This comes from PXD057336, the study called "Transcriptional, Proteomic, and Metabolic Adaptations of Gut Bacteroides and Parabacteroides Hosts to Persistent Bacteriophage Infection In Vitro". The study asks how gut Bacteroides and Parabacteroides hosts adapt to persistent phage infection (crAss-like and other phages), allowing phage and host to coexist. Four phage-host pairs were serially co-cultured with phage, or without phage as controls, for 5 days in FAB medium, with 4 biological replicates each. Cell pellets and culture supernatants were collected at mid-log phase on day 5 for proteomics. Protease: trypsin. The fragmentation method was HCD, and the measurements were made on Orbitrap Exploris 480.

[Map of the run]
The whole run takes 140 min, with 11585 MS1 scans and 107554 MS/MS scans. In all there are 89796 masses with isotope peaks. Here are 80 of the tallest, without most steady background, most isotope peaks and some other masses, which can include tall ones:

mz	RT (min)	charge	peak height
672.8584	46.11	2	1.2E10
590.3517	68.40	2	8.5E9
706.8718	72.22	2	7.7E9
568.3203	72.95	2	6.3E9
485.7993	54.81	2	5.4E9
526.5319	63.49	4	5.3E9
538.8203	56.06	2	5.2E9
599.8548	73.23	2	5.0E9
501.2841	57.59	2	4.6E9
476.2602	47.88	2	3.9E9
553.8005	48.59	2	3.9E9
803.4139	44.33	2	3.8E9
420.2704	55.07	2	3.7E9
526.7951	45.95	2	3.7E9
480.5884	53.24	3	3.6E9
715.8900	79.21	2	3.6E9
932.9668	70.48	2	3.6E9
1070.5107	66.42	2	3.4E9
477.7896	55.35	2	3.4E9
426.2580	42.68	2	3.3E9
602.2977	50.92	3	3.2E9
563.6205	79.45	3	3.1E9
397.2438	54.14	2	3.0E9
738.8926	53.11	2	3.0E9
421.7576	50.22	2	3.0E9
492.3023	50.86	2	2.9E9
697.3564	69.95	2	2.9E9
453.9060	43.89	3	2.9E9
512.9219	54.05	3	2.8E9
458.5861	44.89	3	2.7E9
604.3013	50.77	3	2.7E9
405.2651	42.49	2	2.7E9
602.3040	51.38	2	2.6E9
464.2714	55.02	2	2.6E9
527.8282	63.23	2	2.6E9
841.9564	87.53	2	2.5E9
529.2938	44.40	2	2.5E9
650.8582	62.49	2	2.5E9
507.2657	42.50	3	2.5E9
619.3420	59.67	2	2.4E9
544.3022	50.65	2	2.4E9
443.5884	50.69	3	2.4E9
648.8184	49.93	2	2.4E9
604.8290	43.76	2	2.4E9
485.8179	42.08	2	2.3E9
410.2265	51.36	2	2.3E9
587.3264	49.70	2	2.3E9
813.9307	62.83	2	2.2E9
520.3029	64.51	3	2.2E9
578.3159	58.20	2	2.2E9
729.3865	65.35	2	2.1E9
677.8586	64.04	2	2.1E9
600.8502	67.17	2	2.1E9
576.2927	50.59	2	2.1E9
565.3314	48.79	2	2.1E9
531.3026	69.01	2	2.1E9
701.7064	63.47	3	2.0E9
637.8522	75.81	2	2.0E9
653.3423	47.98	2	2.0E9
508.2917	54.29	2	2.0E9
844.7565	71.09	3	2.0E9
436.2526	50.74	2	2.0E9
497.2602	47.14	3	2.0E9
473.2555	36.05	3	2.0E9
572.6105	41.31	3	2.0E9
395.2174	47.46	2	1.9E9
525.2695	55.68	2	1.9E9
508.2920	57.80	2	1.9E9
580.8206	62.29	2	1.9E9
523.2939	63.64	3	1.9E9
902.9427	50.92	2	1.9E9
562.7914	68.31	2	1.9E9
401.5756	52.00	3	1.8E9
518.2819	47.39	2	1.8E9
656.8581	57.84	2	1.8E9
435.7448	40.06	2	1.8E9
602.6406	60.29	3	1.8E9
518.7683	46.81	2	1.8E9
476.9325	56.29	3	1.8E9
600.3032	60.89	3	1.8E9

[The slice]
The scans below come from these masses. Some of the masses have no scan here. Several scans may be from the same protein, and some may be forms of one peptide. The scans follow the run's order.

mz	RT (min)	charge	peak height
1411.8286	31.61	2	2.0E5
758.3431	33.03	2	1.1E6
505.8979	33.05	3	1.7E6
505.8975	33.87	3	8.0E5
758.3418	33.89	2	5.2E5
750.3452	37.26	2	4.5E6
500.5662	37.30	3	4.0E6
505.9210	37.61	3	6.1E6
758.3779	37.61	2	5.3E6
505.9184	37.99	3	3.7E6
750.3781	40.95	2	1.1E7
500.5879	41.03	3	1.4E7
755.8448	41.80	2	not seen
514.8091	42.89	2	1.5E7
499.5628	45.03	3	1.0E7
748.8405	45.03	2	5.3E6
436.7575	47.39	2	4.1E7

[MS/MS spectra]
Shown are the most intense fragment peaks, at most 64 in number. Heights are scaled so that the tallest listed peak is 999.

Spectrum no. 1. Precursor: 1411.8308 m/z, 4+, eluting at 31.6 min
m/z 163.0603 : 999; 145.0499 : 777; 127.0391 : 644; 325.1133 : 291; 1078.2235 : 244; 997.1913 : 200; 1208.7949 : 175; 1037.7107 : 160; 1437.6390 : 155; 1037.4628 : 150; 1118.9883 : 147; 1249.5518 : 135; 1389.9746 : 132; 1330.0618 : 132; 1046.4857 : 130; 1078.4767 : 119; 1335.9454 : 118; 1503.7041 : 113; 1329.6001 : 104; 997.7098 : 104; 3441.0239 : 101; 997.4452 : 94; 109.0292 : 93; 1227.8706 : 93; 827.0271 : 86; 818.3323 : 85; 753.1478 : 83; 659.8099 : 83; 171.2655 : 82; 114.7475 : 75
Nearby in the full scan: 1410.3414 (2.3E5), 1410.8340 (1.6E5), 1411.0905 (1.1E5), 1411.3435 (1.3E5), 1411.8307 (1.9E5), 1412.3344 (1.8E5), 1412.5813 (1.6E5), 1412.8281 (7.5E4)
Matched peaks: none
Best match: no reliable match

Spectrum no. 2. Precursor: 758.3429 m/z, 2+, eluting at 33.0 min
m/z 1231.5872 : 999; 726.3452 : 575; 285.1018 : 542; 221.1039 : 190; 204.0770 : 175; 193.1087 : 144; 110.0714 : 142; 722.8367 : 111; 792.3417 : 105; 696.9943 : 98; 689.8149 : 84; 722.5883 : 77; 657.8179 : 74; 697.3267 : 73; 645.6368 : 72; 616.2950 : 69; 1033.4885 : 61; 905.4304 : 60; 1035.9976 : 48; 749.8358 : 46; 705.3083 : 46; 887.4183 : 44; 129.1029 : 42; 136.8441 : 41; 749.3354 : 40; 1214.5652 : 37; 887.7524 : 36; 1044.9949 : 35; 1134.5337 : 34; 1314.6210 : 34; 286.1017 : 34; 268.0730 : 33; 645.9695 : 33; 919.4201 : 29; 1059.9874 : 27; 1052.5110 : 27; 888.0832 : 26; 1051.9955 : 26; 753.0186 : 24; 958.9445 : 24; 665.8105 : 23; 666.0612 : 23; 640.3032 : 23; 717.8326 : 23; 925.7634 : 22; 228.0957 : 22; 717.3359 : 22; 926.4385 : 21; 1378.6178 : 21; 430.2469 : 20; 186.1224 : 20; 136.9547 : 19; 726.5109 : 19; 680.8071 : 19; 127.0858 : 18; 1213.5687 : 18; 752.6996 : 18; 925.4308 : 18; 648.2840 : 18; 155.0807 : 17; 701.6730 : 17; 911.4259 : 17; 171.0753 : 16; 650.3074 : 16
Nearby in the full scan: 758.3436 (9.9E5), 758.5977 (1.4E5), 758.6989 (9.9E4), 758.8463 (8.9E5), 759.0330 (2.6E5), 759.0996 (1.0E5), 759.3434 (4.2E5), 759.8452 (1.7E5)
Matched peaks:
- imm H, 110.0714
- b2-CH4SO, 221.1039
- b2, 285.1018
- y11^2, 616.2950
- y5, 648.2840
- y12-CH4SO^2, 657.8179
- y12-H2O^2, 680.8071
- y12^2, 689.8149
- y6, 705.3083
- precursor-CH4SO^2, 726.3452
- precursor-H2O^2, 749.3354
- precursor-NH3^2, 749.8358
- y7, 792.3417
- y8-H2O, 887.4183
- y8, 905.4304
- b9, 925.4308
- y9, 1033.4885
- y10, 1134.5337
- y11-H2O, 1213.5687
- y11-NH3, 1214.5652
- y11, 1231.5872
- y12-CH4SO, 1314.6210
- y12, 1378.6178
Best match: HM(+15.99)PTQLSGGQC(+57.02)QR
Estimated confidence: 0.99
Protein: ABC transporter ATP-binding protein (DWX27_08140, A0A3E4I8L3, Bacteroides intestinalis)

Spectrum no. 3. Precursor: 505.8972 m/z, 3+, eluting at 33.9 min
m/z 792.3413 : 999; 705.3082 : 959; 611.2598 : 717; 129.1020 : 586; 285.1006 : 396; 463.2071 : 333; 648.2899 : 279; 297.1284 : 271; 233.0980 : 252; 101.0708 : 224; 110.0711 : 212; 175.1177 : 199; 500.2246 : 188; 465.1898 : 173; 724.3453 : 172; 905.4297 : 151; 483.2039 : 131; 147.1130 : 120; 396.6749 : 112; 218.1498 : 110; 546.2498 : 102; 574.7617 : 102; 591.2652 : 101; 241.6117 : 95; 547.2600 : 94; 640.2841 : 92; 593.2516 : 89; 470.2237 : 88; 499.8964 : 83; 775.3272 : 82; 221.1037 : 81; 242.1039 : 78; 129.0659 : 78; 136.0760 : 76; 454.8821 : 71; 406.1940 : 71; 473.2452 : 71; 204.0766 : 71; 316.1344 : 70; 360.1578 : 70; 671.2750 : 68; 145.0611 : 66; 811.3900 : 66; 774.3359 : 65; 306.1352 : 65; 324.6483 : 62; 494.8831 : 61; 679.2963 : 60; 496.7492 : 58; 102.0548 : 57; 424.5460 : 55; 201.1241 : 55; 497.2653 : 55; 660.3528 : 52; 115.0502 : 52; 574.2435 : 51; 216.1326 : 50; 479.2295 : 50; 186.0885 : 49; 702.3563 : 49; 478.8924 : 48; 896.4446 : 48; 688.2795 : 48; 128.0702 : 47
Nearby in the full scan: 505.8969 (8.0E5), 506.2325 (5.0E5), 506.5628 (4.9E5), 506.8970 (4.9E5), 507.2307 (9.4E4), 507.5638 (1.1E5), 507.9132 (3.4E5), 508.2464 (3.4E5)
Same neutral mass as scan 2, in a different charge state. The peaks in common include scan 2's b2, y5, y6, y7 and y8.
Matched peaks:
- imm Q, 101.0708
- imm H, 110.0711
- int GG, 115.0502
- int SG, 145.0611
- y1, 175.1177
- int GQ, 186.0885
- int LS, 201.1241
- b2-CH4SO, 221.1037
- b4-H2O^2, 233.0980
- b4^2, 242.1039
- b2, 285.1006
- b5-H2O^2, 297.1284
- b5^2, 306.1352
- y5-NH3^2, 316.1344
- y5^2, 324.6483
- y7^2, 396.6749
- b7^2, 406.1940
- y3, 463.2071
- b4-H2O, 465.1898
- b4, 483.2039
- precursor-H2O^3, 499.8964
- precursor-NH3^3, 500.2246
- b5-CH4SO, 547.2600
- y4-NH3, 574.2435
- y4, 591.2652
- b5-H2O, 593.2516
- b5, 611.2598
- y5, 648.2899
- b12^2, 671.2750
- y6-NH3, 688.2795
- y6, 705.3082
- b6, 724.3453
- y7-H2O, 774.3359
- y7-NH3, 775.3272
- y7, 792.3413
- b7, 811.3900
- y8, 905.4297
Best match: HM(+15.99)PTQLSGGQC(+57.02)QR
Estimated confidence: 0.99
Protein: ABC transporter ATP-binding protein (DWX27_08140, A0A3E4I8L3, Bacteroides intestinalis)

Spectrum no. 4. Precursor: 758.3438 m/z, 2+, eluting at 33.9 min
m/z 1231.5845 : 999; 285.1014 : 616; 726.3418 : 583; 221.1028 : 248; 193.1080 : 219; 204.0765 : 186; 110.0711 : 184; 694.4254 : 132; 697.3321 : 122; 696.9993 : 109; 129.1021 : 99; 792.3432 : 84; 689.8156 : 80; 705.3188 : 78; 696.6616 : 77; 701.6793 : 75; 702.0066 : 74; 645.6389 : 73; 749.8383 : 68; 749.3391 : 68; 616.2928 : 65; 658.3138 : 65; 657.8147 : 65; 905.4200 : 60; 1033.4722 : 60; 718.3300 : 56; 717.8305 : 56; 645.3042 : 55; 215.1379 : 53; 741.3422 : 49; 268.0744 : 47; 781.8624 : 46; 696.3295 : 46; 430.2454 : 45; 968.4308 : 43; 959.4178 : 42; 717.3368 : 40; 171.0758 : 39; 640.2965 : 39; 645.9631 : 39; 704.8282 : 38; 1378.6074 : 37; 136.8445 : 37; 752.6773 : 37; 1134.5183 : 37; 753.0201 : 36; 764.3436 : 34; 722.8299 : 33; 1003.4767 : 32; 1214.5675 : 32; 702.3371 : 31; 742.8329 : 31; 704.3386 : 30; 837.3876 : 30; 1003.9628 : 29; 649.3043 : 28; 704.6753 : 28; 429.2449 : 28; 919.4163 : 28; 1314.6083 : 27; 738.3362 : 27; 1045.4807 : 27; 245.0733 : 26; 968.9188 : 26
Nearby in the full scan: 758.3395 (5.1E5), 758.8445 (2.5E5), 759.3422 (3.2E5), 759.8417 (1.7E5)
Same precursor as scan 2. Shared peaks include scan 2's y7, y8, y9, y10, y11, y11^2, y12 and y12^2.
Matched peaks:
- imm H, 110.0711
- b2-CH4SO, 221.1028
- b2, 285.1014
- y11^2, 616.2928
- y12-CH4SO^2, 657.8147
- y12-CH4SO^2 iso1, 658.3138
- y12^2, 689.8156
- y6, 705.3188
- precursor-CH4SO^2, 726.3418
- precursor-H2O^2, 749.3391
- precursor-NH3^2, 749.8383
- y7, 792.3432
- y8, 905.4200
- y9, 1033.4722
- y10, 1134.5183
- y11-NH3, 1214.5675
- y11, 1231.5845
- y12, 1378.6074
Best match: HM(+15.99)PTQLSGGQC(+57.02)QR
Estimated confidence: 0.99
Protein: ABC transporter ATP-binding protein (DWX27_08140, A0A3E4I8L3, Bacteroides intestinalis)

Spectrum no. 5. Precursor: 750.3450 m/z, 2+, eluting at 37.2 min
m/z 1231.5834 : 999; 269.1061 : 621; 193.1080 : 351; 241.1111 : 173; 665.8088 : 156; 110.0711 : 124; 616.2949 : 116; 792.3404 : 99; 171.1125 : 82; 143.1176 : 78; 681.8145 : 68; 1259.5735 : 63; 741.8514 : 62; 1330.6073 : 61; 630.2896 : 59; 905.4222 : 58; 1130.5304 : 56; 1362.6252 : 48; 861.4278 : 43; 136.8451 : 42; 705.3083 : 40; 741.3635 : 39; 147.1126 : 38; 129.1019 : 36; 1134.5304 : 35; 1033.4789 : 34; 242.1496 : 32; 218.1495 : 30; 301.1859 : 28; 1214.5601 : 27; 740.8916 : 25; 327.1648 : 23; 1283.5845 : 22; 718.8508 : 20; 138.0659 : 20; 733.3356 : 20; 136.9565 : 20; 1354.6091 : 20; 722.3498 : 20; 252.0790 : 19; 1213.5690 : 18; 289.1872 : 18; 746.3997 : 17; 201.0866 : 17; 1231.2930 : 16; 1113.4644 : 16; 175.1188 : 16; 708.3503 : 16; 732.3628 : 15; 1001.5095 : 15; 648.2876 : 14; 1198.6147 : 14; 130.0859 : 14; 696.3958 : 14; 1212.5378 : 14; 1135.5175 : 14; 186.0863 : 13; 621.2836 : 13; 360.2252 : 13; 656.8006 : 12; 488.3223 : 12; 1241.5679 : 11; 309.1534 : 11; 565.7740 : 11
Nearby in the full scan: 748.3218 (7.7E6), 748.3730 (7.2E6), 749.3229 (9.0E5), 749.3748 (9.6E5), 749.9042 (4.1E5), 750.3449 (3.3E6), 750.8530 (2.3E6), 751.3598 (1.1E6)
Against scan 3, this peptide measures about 15.99 Da lighter. The peaks in common include that scan's y1, y5, y6, y7 and y8. Moved by the same mass: that scan's b2 to 269.1061, b6 to 708.3503.
Matched peaks:
- imm H, 110.0711
- y1, 175.1188
- int GQ, 186.0863
- a2, 241.1111
- int QL, 242.1496
- b2, 269.1061
- int PTQ-H2O, 309.1534
- int PTQ, 327.1648
- y11^2, 616.2949
- y5, 648.2876
- y12^2, 681.8145
- y6, 705.3083
- b6, 708.3503
- y7, 792.3404
- y8, 905.4222
- y9, 1033.4789
- y10, 1134.5304
- y11-H2O, 1213.5690
- y11-NH3, 1214.5601
- y11, 1231.5834
- y12, 1362.6252
Best match: HMPTQLSGGQC(+57.02)QR
Estimated confidence: 0.99
Protein: ABC transporter ATP-binding protein (DWX27_08140, A0A3E4I8L3, Bacteroides intestinalis)

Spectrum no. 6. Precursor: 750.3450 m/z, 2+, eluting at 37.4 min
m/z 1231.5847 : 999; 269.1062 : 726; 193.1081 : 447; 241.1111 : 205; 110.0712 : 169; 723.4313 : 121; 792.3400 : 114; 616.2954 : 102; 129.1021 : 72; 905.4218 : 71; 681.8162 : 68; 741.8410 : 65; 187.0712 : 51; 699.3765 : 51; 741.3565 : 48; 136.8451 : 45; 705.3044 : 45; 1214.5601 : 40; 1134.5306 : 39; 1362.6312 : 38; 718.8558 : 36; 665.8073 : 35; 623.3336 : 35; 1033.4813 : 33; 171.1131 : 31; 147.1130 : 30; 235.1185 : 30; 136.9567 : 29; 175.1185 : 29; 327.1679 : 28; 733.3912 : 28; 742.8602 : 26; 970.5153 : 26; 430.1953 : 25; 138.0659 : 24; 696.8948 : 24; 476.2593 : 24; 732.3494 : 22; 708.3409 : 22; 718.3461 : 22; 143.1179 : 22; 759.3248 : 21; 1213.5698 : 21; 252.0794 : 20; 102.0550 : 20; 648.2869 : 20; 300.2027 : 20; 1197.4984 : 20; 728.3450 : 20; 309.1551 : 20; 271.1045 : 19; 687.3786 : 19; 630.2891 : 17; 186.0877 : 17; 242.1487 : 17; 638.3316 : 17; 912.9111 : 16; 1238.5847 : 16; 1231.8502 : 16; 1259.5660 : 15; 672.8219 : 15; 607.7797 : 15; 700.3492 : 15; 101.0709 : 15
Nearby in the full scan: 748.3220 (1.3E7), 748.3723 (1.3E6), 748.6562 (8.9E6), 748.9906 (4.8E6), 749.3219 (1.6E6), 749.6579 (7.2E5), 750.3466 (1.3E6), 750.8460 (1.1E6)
Same precursor as scan 5 and at about the same time. Recurring here: scan 5's y7, y8, y9, y10, y11, y11^2, y12 and y12^2.
Matched peaks:
- imm Q, 101.0709
- imm H, 110.0712
- y1, 175.1185
- int GQ, 186.0877
- a2, 241.1111
- int QL, 242.1487
- b2, 269.1062
- int PTQ-H2O, 309.1551
- int PTQ, 327.1679
- y11-NH3^2, 607.7797
- y11^2, 616.2954
- y5, 648.2869
- y12^2, 681.8162
- y6, 705.3044
- b6, 708.3409
- y7, 792.3400
- y8, 905.4218
- y9, 1033.4813
- y10, 1134.5306
- b11, 1197.4984
- y11-H2O, 1213.5698
- y11-NH3, 1214.5601
- y11, 1231.5847
- y12, 1362.6312
Best match: HMPTQLSGGQC(+57.02)QR
Estimated confidence: 0.99
Protein: ABC transporter ATP-binding protein (DWX27_08140, A0A3E4I8L3, Bacteroides intestinalis)

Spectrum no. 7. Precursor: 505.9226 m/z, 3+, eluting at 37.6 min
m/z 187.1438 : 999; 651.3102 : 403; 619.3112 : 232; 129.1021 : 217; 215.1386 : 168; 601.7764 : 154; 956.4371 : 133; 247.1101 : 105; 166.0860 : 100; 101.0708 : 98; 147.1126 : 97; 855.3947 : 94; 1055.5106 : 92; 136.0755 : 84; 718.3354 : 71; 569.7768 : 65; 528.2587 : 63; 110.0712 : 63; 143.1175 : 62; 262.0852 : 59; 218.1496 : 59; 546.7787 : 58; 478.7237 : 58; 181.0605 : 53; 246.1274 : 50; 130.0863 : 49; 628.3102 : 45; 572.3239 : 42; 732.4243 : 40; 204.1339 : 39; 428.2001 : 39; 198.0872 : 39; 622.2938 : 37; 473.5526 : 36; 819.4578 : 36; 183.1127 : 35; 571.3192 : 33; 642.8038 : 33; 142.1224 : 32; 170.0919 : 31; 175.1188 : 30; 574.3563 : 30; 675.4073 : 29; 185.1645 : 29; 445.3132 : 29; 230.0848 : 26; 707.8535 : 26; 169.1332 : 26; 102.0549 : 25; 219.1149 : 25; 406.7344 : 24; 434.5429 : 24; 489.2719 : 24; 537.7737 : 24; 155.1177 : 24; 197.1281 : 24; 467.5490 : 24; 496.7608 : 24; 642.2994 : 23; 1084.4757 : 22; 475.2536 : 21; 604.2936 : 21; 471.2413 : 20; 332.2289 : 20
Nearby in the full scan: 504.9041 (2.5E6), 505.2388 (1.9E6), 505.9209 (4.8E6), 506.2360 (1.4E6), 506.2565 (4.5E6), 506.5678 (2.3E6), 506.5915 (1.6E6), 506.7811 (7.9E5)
Matched peaks:
- imm Q, 101.0708
- imm E, 102.0549
- imm H, 110.0712
- y1-H2O, 129.1021
- y1-NH3, 130.0863
- y1, 147.1126
- a2, 187.1438
- b2-H2O, 197.1281
- b2, 215.1386
- y2, 218.1496
- int VM(+15.99)-CO, 219.1149
- int VM(+15.99), 247.1101
- y7^2, 428.2001
- y11^3, 434.5429
- y4, 475.2536
- y8^2, 478.7237
- y9^2, 528.2587
- y10-CH4SO^2, 569.7768
- y10^2, 601.7764
- y5, 604.2936
- y11-CH4SO^2, 619.3112
- y11-H2O^2, 642.2994
- y11-NH3^2, 642.8038
- y11^2, 651.3102
- y12^2, 707.8535
- y6, 718.3354
- y7, 855.3947
- y8, 956.4371
- y9, 1055.5106
Best match: TIVM(+15.99)VTHNEEQAK
Estimated confidence: 0.99
Protein: ABC transporter ATP-binding protein (DWX27_08140, A0A3E4I8L3, Bacteroides intestinalis)
Likely interfering peptide: NM(+15.99)YNGTSGTELKGK (3+), giving y2 204.1339, b2 262.0852, y3 332.2289, y4 445.3132, y5 574.3563, y6 675.4073, y7 732.4243, y8 819.4578

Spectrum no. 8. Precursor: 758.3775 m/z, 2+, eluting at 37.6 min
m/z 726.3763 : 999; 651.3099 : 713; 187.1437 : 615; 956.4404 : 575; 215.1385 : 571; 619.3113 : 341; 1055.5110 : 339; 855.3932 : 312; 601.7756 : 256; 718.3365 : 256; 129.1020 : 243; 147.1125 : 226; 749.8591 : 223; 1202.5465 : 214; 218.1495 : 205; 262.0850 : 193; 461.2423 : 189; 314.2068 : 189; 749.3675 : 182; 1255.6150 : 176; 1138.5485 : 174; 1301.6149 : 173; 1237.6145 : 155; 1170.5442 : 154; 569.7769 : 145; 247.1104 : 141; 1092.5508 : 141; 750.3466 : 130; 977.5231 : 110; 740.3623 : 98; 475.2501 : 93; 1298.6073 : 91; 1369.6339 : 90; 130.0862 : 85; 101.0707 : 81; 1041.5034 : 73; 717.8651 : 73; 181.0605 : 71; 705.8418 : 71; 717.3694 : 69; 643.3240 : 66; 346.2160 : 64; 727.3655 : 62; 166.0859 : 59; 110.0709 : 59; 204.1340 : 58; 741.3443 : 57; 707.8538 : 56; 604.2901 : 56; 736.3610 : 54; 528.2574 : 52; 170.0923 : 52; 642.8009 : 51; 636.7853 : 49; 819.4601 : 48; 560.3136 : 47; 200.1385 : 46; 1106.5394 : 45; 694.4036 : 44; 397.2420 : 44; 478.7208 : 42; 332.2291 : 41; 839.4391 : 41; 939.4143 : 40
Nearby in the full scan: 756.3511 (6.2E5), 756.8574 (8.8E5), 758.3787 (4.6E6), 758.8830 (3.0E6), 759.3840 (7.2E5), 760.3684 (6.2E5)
The same neutral mass as scan 7, in a different charge state and at about the same time. Shared peaks include scan 7's y7, y8, y8^2, y9, y9^2, y10^2, y11^2 and y12^2.
Matched peaks:
- imm Q, 101.0707
- imm H, 110.0709
- y1-H2O, 129.1020
- y1-NH3, 130.0862
- y1, 147.1125
- a2, 187.1437
- y2-H2O, 200.1385
- b2, 215.1385
- y2, 218.1495
- int VM(+15.99), 247.1104
- b3, 314.2068
- b4-CH4SO, 397.2420
- b4, 461.2423
- y4, 475.2501
- y8^2, 478.7208
- y9^2, 528.2574
- b5, 560.3136
- y10-CH4SO^2, 569.7769
- y10^2, 601.7756
- y5, 604.2901
- y11-CH4SO^2, 619.3113
- y11-NH3^2, 642.8009
- y11^2, 651.3099
- y12^2, 707.8538
- y6, 718.3365
- precursor-CH4SO^2, 726.3763
- precursor-H2O^2, 749.3675
- precursor-NH3^2, 749.8591
- y7, 855.3932
- y8-NH3, 939.4143
- y8, 956.4404
- b9, 1041.5034
- y9, 1055.5110
- b10-CH4SO, 1106.5394
- y10-CH4SO, 1138.5485
- b10, 1170.5442
- y10, 1202.5465
- y11-CH4SO, 1237.6145
- b11, 1298.6073
- y11, 1301.6149
- b12, 1369.6339
Best match: TIVM(+15.99)VTHNEEQAK
Estimated confidence: 0.99
Protein: ABC transporter ATP-binding protein (DWX27_08140, A0A3E4I8L3, Bacteroides intestinalis)

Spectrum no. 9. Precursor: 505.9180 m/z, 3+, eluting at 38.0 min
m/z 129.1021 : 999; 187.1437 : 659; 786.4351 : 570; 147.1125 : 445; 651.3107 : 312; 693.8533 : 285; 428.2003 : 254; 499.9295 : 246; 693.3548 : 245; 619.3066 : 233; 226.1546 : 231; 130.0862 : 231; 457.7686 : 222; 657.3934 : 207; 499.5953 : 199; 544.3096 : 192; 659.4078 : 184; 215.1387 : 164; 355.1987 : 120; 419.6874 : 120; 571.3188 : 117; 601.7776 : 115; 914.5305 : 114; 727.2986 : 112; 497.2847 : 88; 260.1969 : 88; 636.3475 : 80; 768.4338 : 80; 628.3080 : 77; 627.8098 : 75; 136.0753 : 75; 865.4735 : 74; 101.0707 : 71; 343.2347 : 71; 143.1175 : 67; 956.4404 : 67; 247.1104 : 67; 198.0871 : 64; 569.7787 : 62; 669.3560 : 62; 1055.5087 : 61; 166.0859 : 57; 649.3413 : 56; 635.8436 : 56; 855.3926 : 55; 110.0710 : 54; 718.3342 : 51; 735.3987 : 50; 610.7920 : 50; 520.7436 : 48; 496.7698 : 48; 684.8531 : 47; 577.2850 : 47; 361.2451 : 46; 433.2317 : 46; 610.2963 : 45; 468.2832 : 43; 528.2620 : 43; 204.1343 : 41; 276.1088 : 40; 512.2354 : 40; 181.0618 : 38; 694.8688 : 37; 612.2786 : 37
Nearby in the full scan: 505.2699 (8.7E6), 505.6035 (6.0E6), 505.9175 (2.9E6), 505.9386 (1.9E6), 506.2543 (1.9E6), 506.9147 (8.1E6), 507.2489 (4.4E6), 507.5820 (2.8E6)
The same neutral mass as scan 8, at another charge and at about the same time. Recurring here: that scan's y1, y6, y7, y8, y9, y9^2, y10^2 and y11^2.
Matched peaks:
- imm Q, 101.0707
- imm H, 110.0710
- y1-H2O, 129.1021
- y1-NH3, 130.0862
- y1, 147.1125
- a2, 187.1437
- b2, 215.1387
- y7-NH3^2, 419.6874
- y7^2, 428.2003
- y9^2, 528.2620
- y10-CH4SO^2, 569.7787
- y10^2, 601.7776
- y11-CH4SO^2, 619.3066
- y11^2, 651.3107
- y6, 718.3342
- y7, 855.3926
- y8, 956.4404
- y9, 1055.5087
Best match: TIVM(+15.99)VTHNEEQAK
Estimated confidence: 0.99
Protein: ABC transporter ATP-binding protein (DWX27_08140, A0A3E4I8L3, Bacteroides intestinalis)

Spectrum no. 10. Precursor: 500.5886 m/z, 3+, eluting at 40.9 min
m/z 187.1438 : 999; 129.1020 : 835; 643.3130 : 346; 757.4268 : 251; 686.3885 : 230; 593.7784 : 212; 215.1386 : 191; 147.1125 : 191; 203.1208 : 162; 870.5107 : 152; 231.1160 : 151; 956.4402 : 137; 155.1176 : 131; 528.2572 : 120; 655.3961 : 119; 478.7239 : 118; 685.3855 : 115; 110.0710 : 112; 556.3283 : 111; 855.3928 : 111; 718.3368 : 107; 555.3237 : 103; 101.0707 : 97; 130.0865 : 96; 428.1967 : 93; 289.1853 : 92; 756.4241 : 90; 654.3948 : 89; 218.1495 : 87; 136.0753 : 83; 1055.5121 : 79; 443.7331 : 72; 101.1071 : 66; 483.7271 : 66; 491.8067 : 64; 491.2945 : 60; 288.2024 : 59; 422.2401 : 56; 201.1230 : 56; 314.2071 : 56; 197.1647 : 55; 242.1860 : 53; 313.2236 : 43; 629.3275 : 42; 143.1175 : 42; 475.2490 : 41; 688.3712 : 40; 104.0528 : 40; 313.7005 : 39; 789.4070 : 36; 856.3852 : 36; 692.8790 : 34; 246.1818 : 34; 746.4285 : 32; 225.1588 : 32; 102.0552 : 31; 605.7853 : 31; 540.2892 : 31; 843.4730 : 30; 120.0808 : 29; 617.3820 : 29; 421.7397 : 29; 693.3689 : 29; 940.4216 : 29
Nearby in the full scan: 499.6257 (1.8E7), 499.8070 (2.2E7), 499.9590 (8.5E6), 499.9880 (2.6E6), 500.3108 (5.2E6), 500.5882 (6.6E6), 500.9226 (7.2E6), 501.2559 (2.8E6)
Compared with scan 9, this peptide measures about 15.99 Da lighter. Recurring here: scan 9's b2, y1, y6, y7, y7^2, y8, y9 and y9^2. Moved by the same mass, divided by the ion's charge: that scan's y10^2 to 593.7784, y11^2 to 643.3130.
Matched peaks:
- imm Q, 101.0707
- imm K, 101.1071
- imm E, 102.0552
- imm M, 104.0528
- imm H, 110.0710
- y1-H2O, 129.1020
- y1-NH3, 130.0865
- y1, 147.1125
- a2, 187.1438
- y2-NH3, 201.1230
- int VM-CO, 203.1208
- b2, 215.1386
- y2, 218.1495
- int VM, 231.1160
- b3, 314.2071
- y7^2, 428.1967
- y4, 475.2490
- y8^2, 478.7239
- y9^2, 528.2572
- y10^2, 593.7784
- y11^2, 643.3130
- y6, 718.3368
- y7, 855.3928
- y8, 956.4402
- y9, 1055.5121
Best match: TIVMVTHNEEQAK
Estimated confidence: 0.99
Protein: ABC transporter ATP-binding protein (DWX27_08140, A0A3E4I8L3, Bacteroides intestinalis)
Likely interfering peptide: KLAPLADAAK (2+), giving b2 242.1860, y3 289.1853, b3 313.2236, y7 685.3855, y8 756.4241

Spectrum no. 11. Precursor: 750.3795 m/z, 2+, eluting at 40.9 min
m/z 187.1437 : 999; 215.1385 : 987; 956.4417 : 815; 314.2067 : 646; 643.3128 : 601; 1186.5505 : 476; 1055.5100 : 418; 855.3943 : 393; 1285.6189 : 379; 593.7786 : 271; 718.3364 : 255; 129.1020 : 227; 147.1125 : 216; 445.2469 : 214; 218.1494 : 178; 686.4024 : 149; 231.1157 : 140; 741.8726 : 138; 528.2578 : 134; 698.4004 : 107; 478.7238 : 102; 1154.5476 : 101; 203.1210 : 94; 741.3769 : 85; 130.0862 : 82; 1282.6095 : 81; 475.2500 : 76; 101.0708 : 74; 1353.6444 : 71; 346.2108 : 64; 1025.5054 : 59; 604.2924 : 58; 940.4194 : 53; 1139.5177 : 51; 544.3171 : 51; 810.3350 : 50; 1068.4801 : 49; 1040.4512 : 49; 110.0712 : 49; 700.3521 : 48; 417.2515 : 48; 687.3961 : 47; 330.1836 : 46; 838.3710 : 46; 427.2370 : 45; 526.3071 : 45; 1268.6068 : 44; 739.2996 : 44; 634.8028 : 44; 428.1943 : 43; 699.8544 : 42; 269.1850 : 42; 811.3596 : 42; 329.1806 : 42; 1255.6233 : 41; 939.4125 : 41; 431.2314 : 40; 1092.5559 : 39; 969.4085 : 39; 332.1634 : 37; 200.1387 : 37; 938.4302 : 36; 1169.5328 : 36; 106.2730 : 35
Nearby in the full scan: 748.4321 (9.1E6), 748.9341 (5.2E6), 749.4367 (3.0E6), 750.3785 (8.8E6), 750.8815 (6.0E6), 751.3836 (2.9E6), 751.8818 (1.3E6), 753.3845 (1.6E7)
The same neutral mass as scan 10, in a different charge state and at about the same time. Recurring here: scan 10's y6, y7, y8, y8^2, y9, y9^2, y10^2 and y11^2.
Matched peaks:
- imm Q, 101.0708
- imm H, 110.0712
- y1-H2O, 129.1020
- y1-NH3, 130.0862
- y1, 147.1125
- a2, 187.1437
- y2-H2O, 200.1387
- int VM-CO, 203.1210
- b2, 215.1385
- y2, 218.1494
- int VM, 231.1157
- b3, 314.2067
- y3-NH3, 329.1806
- int VMV, 330.1836
- int MVT, 332.1634
- y3, 346.2108
- a4, 417.2515
- b4-H2O, 427.2370
- int VMVT, 431.2314
- b4, 445.2469
- y4, 475.2500
- y8^2, 478.7238
- b5-H2O, 526.3071
- y9^2, 528.2578
- b5, 544.3171
- y10^2, 593.7786
- y5, 604.2924
- y11-NH3^2, 634.8028
- y11^2, 643.3128
- y12^2, 699.8544
- y12^2 iso1, 700.3521
- y6, 718.3364
- precursor-H2O^2, 741.3769
- precursor-H2O^2 iso1, 741.8726
- y7-NH3, 838.3710
- y7, 855.3943
- y8-H2O, 938.4302
- y8-NH3, 939.4125
- y8, 956.4417
- b9, 1025.5054
- y9, 1055.5100
- b10, 1154.5476
- y10-NH3, 1169.5328
- y10, 1186.5505
- b11, 1282.6095
- y11, 1285.6189
- b12, 1353.6444
Best match: TIVMVTHNEEQAK
Estimated confidence: 0.99
Protein: ABC transporter ATP-binding protein (DWX27_08140, A0A3E4I8L3, Bacteroides intestinalis)

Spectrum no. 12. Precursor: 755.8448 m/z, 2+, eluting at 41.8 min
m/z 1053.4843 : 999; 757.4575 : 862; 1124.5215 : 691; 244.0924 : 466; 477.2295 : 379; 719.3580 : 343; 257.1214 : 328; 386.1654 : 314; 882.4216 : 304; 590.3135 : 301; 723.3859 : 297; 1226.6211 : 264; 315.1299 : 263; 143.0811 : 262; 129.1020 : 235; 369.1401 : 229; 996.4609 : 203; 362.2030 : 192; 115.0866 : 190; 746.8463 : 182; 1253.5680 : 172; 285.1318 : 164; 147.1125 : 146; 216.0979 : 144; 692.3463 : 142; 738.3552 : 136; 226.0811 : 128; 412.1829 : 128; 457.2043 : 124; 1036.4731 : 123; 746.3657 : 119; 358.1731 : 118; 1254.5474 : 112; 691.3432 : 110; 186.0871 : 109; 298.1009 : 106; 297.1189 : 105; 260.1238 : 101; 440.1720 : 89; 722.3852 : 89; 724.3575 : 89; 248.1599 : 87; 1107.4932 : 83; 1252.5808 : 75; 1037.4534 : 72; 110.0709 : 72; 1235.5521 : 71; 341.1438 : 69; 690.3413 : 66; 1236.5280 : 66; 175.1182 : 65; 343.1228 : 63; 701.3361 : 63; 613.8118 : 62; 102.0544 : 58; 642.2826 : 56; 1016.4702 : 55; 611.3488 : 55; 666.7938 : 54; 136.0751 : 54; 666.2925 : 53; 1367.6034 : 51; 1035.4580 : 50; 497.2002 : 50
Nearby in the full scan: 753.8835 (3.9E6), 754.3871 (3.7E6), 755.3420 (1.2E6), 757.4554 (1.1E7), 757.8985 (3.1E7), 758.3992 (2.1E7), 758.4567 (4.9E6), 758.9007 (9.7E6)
Matched peaks:
- imm E, 102.0544
- a2, 115.0866
- y1-H2O, 129.1020
- imm Y, 136.0751
- b2, 143.0811
- y1, 147.1125
- int AN, 186.0871
- int NT, 216.0979
- int NE-H2O, 226.0811
- int NE, 244.0924
- y2, 248.1599
- b3, 257.1214
- int ANE-H2O, 297.1189
- int ANE, 315.1299
- a4, 358.1731
- y3, 362.2030
- b4-NH3, 369.1401
- b4, 386.1654
- b5-NH3, 440.1720
- b5, 457.2043
- y4, 477.2295
- b6-NH3, 497.2002
- y5, 590.3135
- y6, 719.3580
- y7, 882.4216
- y8, 996.4609
- y9, 1053.4843
- y10-NH3, 1107.4932
- y10, 1124.5215
- y11-H2O, 1235.5521
- y11-NH3, 1236.5280
- y11, 1253.5680
- y12, 1367.6034
Best match: AANEAGNYEIDNTK at M+1
Estimated confidence: 0.99
Protein: GIY-YIG nuclease family protein (DWX27_01960, A0A415NFI0, Bacteroides intestinalis)

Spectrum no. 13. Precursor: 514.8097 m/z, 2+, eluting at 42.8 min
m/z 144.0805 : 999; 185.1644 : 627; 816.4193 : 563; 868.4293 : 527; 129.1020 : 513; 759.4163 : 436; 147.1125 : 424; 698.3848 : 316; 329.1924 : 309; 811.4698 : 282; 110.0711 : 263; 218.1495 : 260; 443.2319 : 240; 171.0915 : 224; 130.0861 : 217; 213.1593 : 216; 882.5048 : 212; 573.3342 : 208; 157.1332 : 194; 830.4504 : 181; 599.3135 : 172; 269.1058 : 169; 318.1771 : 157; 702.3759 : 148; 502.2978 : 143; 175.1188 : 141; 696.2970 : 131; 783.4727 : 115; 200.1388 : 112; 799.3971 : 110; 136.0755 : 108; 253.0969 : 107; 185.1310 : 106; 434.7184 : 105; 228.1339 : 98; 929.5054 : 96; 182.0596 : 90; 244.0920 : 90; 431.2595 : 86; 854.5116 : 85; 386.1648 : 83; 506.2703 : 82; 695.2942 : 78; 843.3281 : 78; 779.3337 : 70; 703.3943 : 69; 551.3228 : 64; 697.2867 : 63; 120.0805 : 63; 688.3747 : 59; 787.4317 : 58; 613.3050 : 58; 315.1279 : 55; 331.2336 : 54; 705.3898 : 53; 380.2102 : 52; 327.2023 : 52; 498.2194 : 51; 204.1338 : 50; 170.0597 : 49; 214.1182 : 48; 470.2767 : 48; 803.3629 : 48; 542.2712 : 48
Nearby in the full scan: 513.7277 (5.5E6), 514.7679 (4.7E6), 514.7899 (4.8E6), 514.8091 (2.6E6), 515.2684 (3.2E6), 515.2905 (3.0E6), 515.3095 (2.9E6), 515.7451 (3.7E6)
Matched peaks:
- y1-H2O, 129.1020
- y1-NH3, 130.0861
- y1, 147.1125
- y2-H2O, 200.1388
- y2, 218.1495
- y3, 331.2336
- y7^2, 380.2102
- b4, 470.2767
- b5, 599.3135
- y6, 688.3747
- b6, 698.3848
- y7, 759.4163
- a7, 783.4727
- b7, 811.4698
- y8-H2O, 854.5116
- b8, 882.5048
Best match: RLAEEVLAK
Estimated confidence: 0.99
Protein: ABC transporter ATP-binding protein (DWX27_08140, A0A3E4I8L3, Bacteroides intestinalis)
Likely interfering peptide: VLNEAAINGK (2+), giving y2 204.1338, b2 213.1593, y3 318.1771, b3 327.2023, y4 431.2595, y5 502.2978, y6 573.3342, y7 702.3759, y8 816.4193, y9 929.5054

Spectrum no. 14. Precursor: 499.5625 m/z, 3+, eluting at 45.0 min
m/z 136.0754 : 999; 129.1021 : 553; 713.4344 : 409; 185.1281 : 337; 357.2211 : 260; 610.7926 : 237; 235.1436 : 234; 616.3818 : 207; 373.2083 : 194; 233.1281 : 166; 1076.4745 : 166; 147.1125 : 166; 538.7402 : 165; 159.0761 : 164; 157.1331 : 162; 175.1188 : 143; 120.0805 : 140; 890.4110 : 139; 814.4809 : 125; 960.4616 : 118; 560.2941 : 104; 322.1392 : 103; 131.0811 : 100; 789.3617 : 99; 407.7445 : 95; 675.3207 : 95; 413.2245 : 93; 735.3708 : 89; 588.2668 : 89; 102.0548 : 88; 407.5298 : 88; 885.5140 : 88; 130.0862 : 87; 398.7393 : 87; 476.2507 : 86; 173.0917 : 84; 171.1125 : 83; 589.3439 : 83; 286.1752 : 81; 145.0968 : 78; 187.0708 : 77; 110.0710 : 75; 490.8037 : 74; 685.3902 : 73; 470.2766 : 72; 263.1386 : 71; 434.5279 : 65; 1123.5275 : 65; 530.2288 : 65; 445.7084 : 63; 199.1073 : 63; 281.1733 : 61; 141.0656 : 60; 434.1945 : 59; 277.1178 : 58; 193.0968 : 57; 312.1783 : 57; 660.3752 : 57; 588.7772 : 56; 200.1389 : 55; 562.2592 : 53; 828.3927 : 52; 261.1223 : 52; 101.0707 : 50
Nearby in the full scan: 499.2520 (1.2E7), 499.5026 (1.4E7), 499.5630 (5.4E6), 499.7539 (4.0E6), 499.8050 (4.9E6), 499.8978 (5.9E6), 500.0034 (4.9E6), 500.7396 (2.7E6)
Matched peaks:
- imm E, 102.0548
- imm H, 110.0710
- imm F, 120.0805
- a2, 131.0811
- imm Y, 136.0754
- b2-H2O, 141.0656
- b2, 159.0761
- y1, 175.1188
- y2, 312.1783
- b3, 322.1392
- y3, 413.2245
- y7^2, 445.7084
- y9-NH3^2, 530.2288
- y9^2, 538.7402
- y4, 560.2941
- y5, 675.3207
- y6, 789.3617
- y7, 890.4110
- y9, 1076.4745
Best match: TGYVGETNDFTHR
Estimated confidence: 0.99
Protein: GIY-YIG nuclease family protein (DWX27_01960, A0A415NFI0, Bacteroides intestinalis)
Likely interfering peptide: AKEFIANPYNDETKPEK (4+), giving y1 147.1125, b2 200.1389, y3 373.2083, b4 476.2507, b6 660.3752, y8 960.4616, y9 1123.5275

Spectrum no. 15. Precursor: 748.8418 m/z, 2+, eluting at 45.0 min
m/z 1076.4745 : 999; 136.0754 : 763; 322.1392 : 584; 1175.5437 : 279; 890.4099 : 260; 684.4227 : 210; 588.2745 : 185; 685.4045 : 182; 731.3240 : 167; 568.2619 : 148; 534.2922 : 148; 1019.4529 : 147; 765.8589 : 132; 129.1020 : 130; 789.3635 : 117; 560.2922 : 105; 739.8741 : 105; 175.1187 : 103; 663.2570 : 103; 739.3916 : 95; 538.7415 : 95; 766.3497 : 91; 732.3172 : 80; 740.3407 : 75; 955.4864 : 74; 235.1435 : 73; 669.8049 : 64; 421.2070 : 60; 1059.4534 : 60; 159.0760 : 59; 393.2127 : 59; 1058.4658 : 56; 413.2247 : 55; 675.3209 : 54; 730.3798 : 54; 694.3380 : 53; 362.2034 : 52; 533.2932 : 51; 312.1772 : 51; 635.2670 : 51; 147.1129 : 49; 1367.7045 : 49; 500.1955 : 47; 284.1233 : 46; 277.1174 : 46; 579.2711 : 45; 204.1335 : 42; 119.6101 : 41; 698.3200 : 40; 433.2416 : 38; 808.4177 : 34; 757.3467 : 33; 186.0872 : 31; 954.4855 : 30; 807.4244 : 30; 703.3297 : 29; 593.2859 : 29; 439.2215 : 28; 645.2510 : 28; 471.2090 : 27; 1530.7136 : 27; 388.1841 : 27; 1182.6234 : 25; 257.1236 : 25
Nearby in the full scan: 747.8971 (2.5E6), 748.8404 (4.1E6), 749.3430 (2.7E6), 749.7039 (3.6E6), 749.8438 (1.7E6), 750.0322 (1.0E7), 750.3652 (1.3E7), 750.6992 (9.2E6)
Same neutral mass as scan 14, at another charge and at about the same time. The peaks in common include scan 14's y2, y3, y4, y5, y6, y7, y9 and y9^2.
Matched peaks:
- imm Y, 136.0754
- b2, 159.0760
- y1, 175.1187
- y2, 312.1772
- b3, 322.1392
- a4, 393.2127
- y3, 413.2247
- b4, 421.2070
- y9^2, 538.7415
- y4, 560.2922
- y10-H2O^2, 579.2711
- y10^2, 588.2745
- y11^2, 669.8049
- y5, 675.3209
- y12^2, 698.3200
- y6, 789.3635
- y7, 890.4099
- y8, 1019.4529
- y9-H2O, 1058.4658
- y9-NH3, 1059.4534
- y9, 1076.4745
- y10, 1175.5437
Best match: TGYVGETNDFTHR
Estimated confidence: 0.99
Protein: GIY-YIG nuclease family protein (DWX27_01960, A0A415NFI0, Bacteroides intestinalis)
Likely interfering peptide: KGQNLFITGSSGTGK (2+), giving y1 147.1129, y2 204.1335, y4 362.2034, y7 593.2859, y8 694.3380, y9 807.4244, y10 954.4855

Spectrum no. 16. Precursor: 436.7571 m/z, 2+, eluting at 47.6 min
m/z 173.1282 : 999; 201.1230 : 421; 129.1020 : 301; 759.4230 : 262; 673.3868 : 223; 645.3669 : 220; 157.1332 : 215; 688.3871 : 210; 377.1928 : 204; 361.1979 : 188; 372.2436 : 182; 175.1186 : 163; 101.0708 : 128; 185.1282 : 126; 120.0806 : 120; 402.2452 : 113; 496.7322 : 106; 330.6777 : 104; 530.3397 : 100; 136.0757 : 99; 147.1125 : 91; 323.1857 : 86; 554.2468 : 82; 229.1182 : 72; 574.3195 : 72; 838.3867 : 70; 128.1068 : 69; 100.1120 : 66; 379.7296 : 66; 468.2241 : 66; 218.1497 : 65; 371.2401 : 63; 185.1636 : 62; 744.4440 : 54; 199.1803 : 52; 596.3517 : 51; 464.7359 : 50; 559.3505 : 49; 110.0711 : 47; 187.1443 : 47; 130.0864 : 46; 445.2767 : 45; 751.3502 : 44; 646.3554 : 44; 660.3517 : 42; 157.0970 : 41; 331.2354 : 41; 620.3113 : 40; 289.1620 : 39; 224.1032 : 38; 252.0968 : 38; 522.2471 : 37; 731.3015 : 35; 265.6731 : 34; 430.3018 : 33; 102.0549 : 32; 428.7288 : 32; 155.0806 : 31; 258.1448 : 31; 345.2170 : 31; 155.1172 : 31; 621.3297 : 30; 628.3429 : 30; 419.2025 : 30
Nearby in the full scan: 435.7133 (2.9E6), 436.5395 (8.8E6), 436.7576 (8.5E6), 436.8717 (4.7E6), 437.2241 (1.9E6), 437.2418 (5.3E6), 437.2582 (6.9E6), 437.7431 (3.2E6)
Relative to scan 13, this peptide measures about 156.11 Da lighter. The peaks in common include scan 13's y1, y2, y3, y6 and y7.
Matched peaks:
- imm E, 102.0549
- y1-H2O, 129.1020
- y1-NH3, 130.0864
- y1, 147.1125
- a2, 157.1332
- b2, 185.1282
- y2-NH3, 201.1230
- y2, 218.1497
- y3, 331.2354
- y4, 430.3018
- y6, 688.3871
- y7, 759.4230
Best match: LAEEVLAK
Estimated confidence: 0.99
Protein: ABC transporter ATP-binding protein (DWX27_08140, A0A3E4I8L3, Bacteroides intestinalis)

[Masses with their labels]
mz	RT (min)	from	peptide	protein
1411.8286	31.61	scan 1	unknown	-
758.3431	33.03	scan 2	HM(+15.99)PTQLSGGQC(+57.02)QR	ABC transporter ATP-binding protein (A0A3E4I8L3)
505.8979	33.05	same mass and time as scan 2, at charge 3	HM(+15.99)PTQLSGGQC(+57.02)QR	ABC transporter ATP-binding protein (A0A3E4I8L3)
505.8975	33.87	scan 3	HM(+15.99)PTQLSGGQC(+57.02)QR	ABC transporter ATP-binding protein (A0A3E4I8L3)
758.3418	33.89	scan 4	HM(+15.99)PTQLSGGQC(+57.02)QR	ABC transporter ATP-binding protein (A0A3E4I8L3)
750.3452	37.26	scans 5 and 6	HMPTQLSGGQC(+57.02)QR	ABC transporter ATP-binding protein (A0A3E4I8L3)
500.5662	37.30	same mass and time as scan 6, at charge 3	HMPTQLSGGQC(+57.02)QR	ABC transporter ATP-binding protein (A0A3E4I8L3)
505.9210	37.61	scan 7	TIVM(+15.99)VTHNEEQAK	ABC transporter ATP-binding protein (A0A3E4I8L3)
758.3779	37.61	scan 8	TIVM(+15.99)VTHNEEQAK	ABC transporter ATP-binding protein (A0A3E4I8L3)
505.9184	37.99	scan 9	TIVM(+15.99)VTHNEEQAK	ABC transporter ATP-binding protein (A0A3E4I8L3)
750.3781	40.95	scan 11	TIVMVTHNEEQAK	ABC transporter ATP-binding protein (A0A3E4I8L3)
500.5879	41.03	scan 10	TIVMVTHNEEQAK	ABC transporter ATP-binding protein (A0A3E4I8L3)
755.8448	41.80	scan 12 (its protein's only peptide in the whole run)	AANEAGNYEIDNTK at M+1	GIY-YIG nuclease family protein (A0A415NFI0) (rests on one peptide)
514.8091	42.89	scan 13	RLAEEVLAK	ABC transporter ATP-binding protein (A0A3E4I8L3)
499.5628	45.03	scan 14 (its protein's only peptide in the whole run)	TGYVGETNDFTHR	GIY-YIG nuclease family protein (A0A415NFI0) (rests on one peptide)
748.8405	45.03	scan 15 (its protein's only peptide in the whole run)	TGYVGETNDFTHR	GIY-YIG nuclease family protein (A0A415NFI0) (rests on one peptide)
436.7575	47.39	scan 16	LAEEVLAK	ABC transporter ATP-binding protein (A0A3E4I8L3)

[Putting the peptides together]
- Scans 2, 3, 4, 5, 6, 7, 8, 9, 10, 11, 13 and 16: 4 peptides of ABC transporter ATP-binding protein (DWX27_08140, A0A3E4I8L3, Bacteroides intestinalis). These scans cover residues 120-128, 137-149 and 194-206 of its 221 residues.
- Scans 12, 14 and 15: 2 peptides of GIY-YIG nuclease family protein (DWX27_01960, A0A415NFI0, Bacteroides intestinalis). These scans cover residues 84-96 and 135-148 of its 309 residues.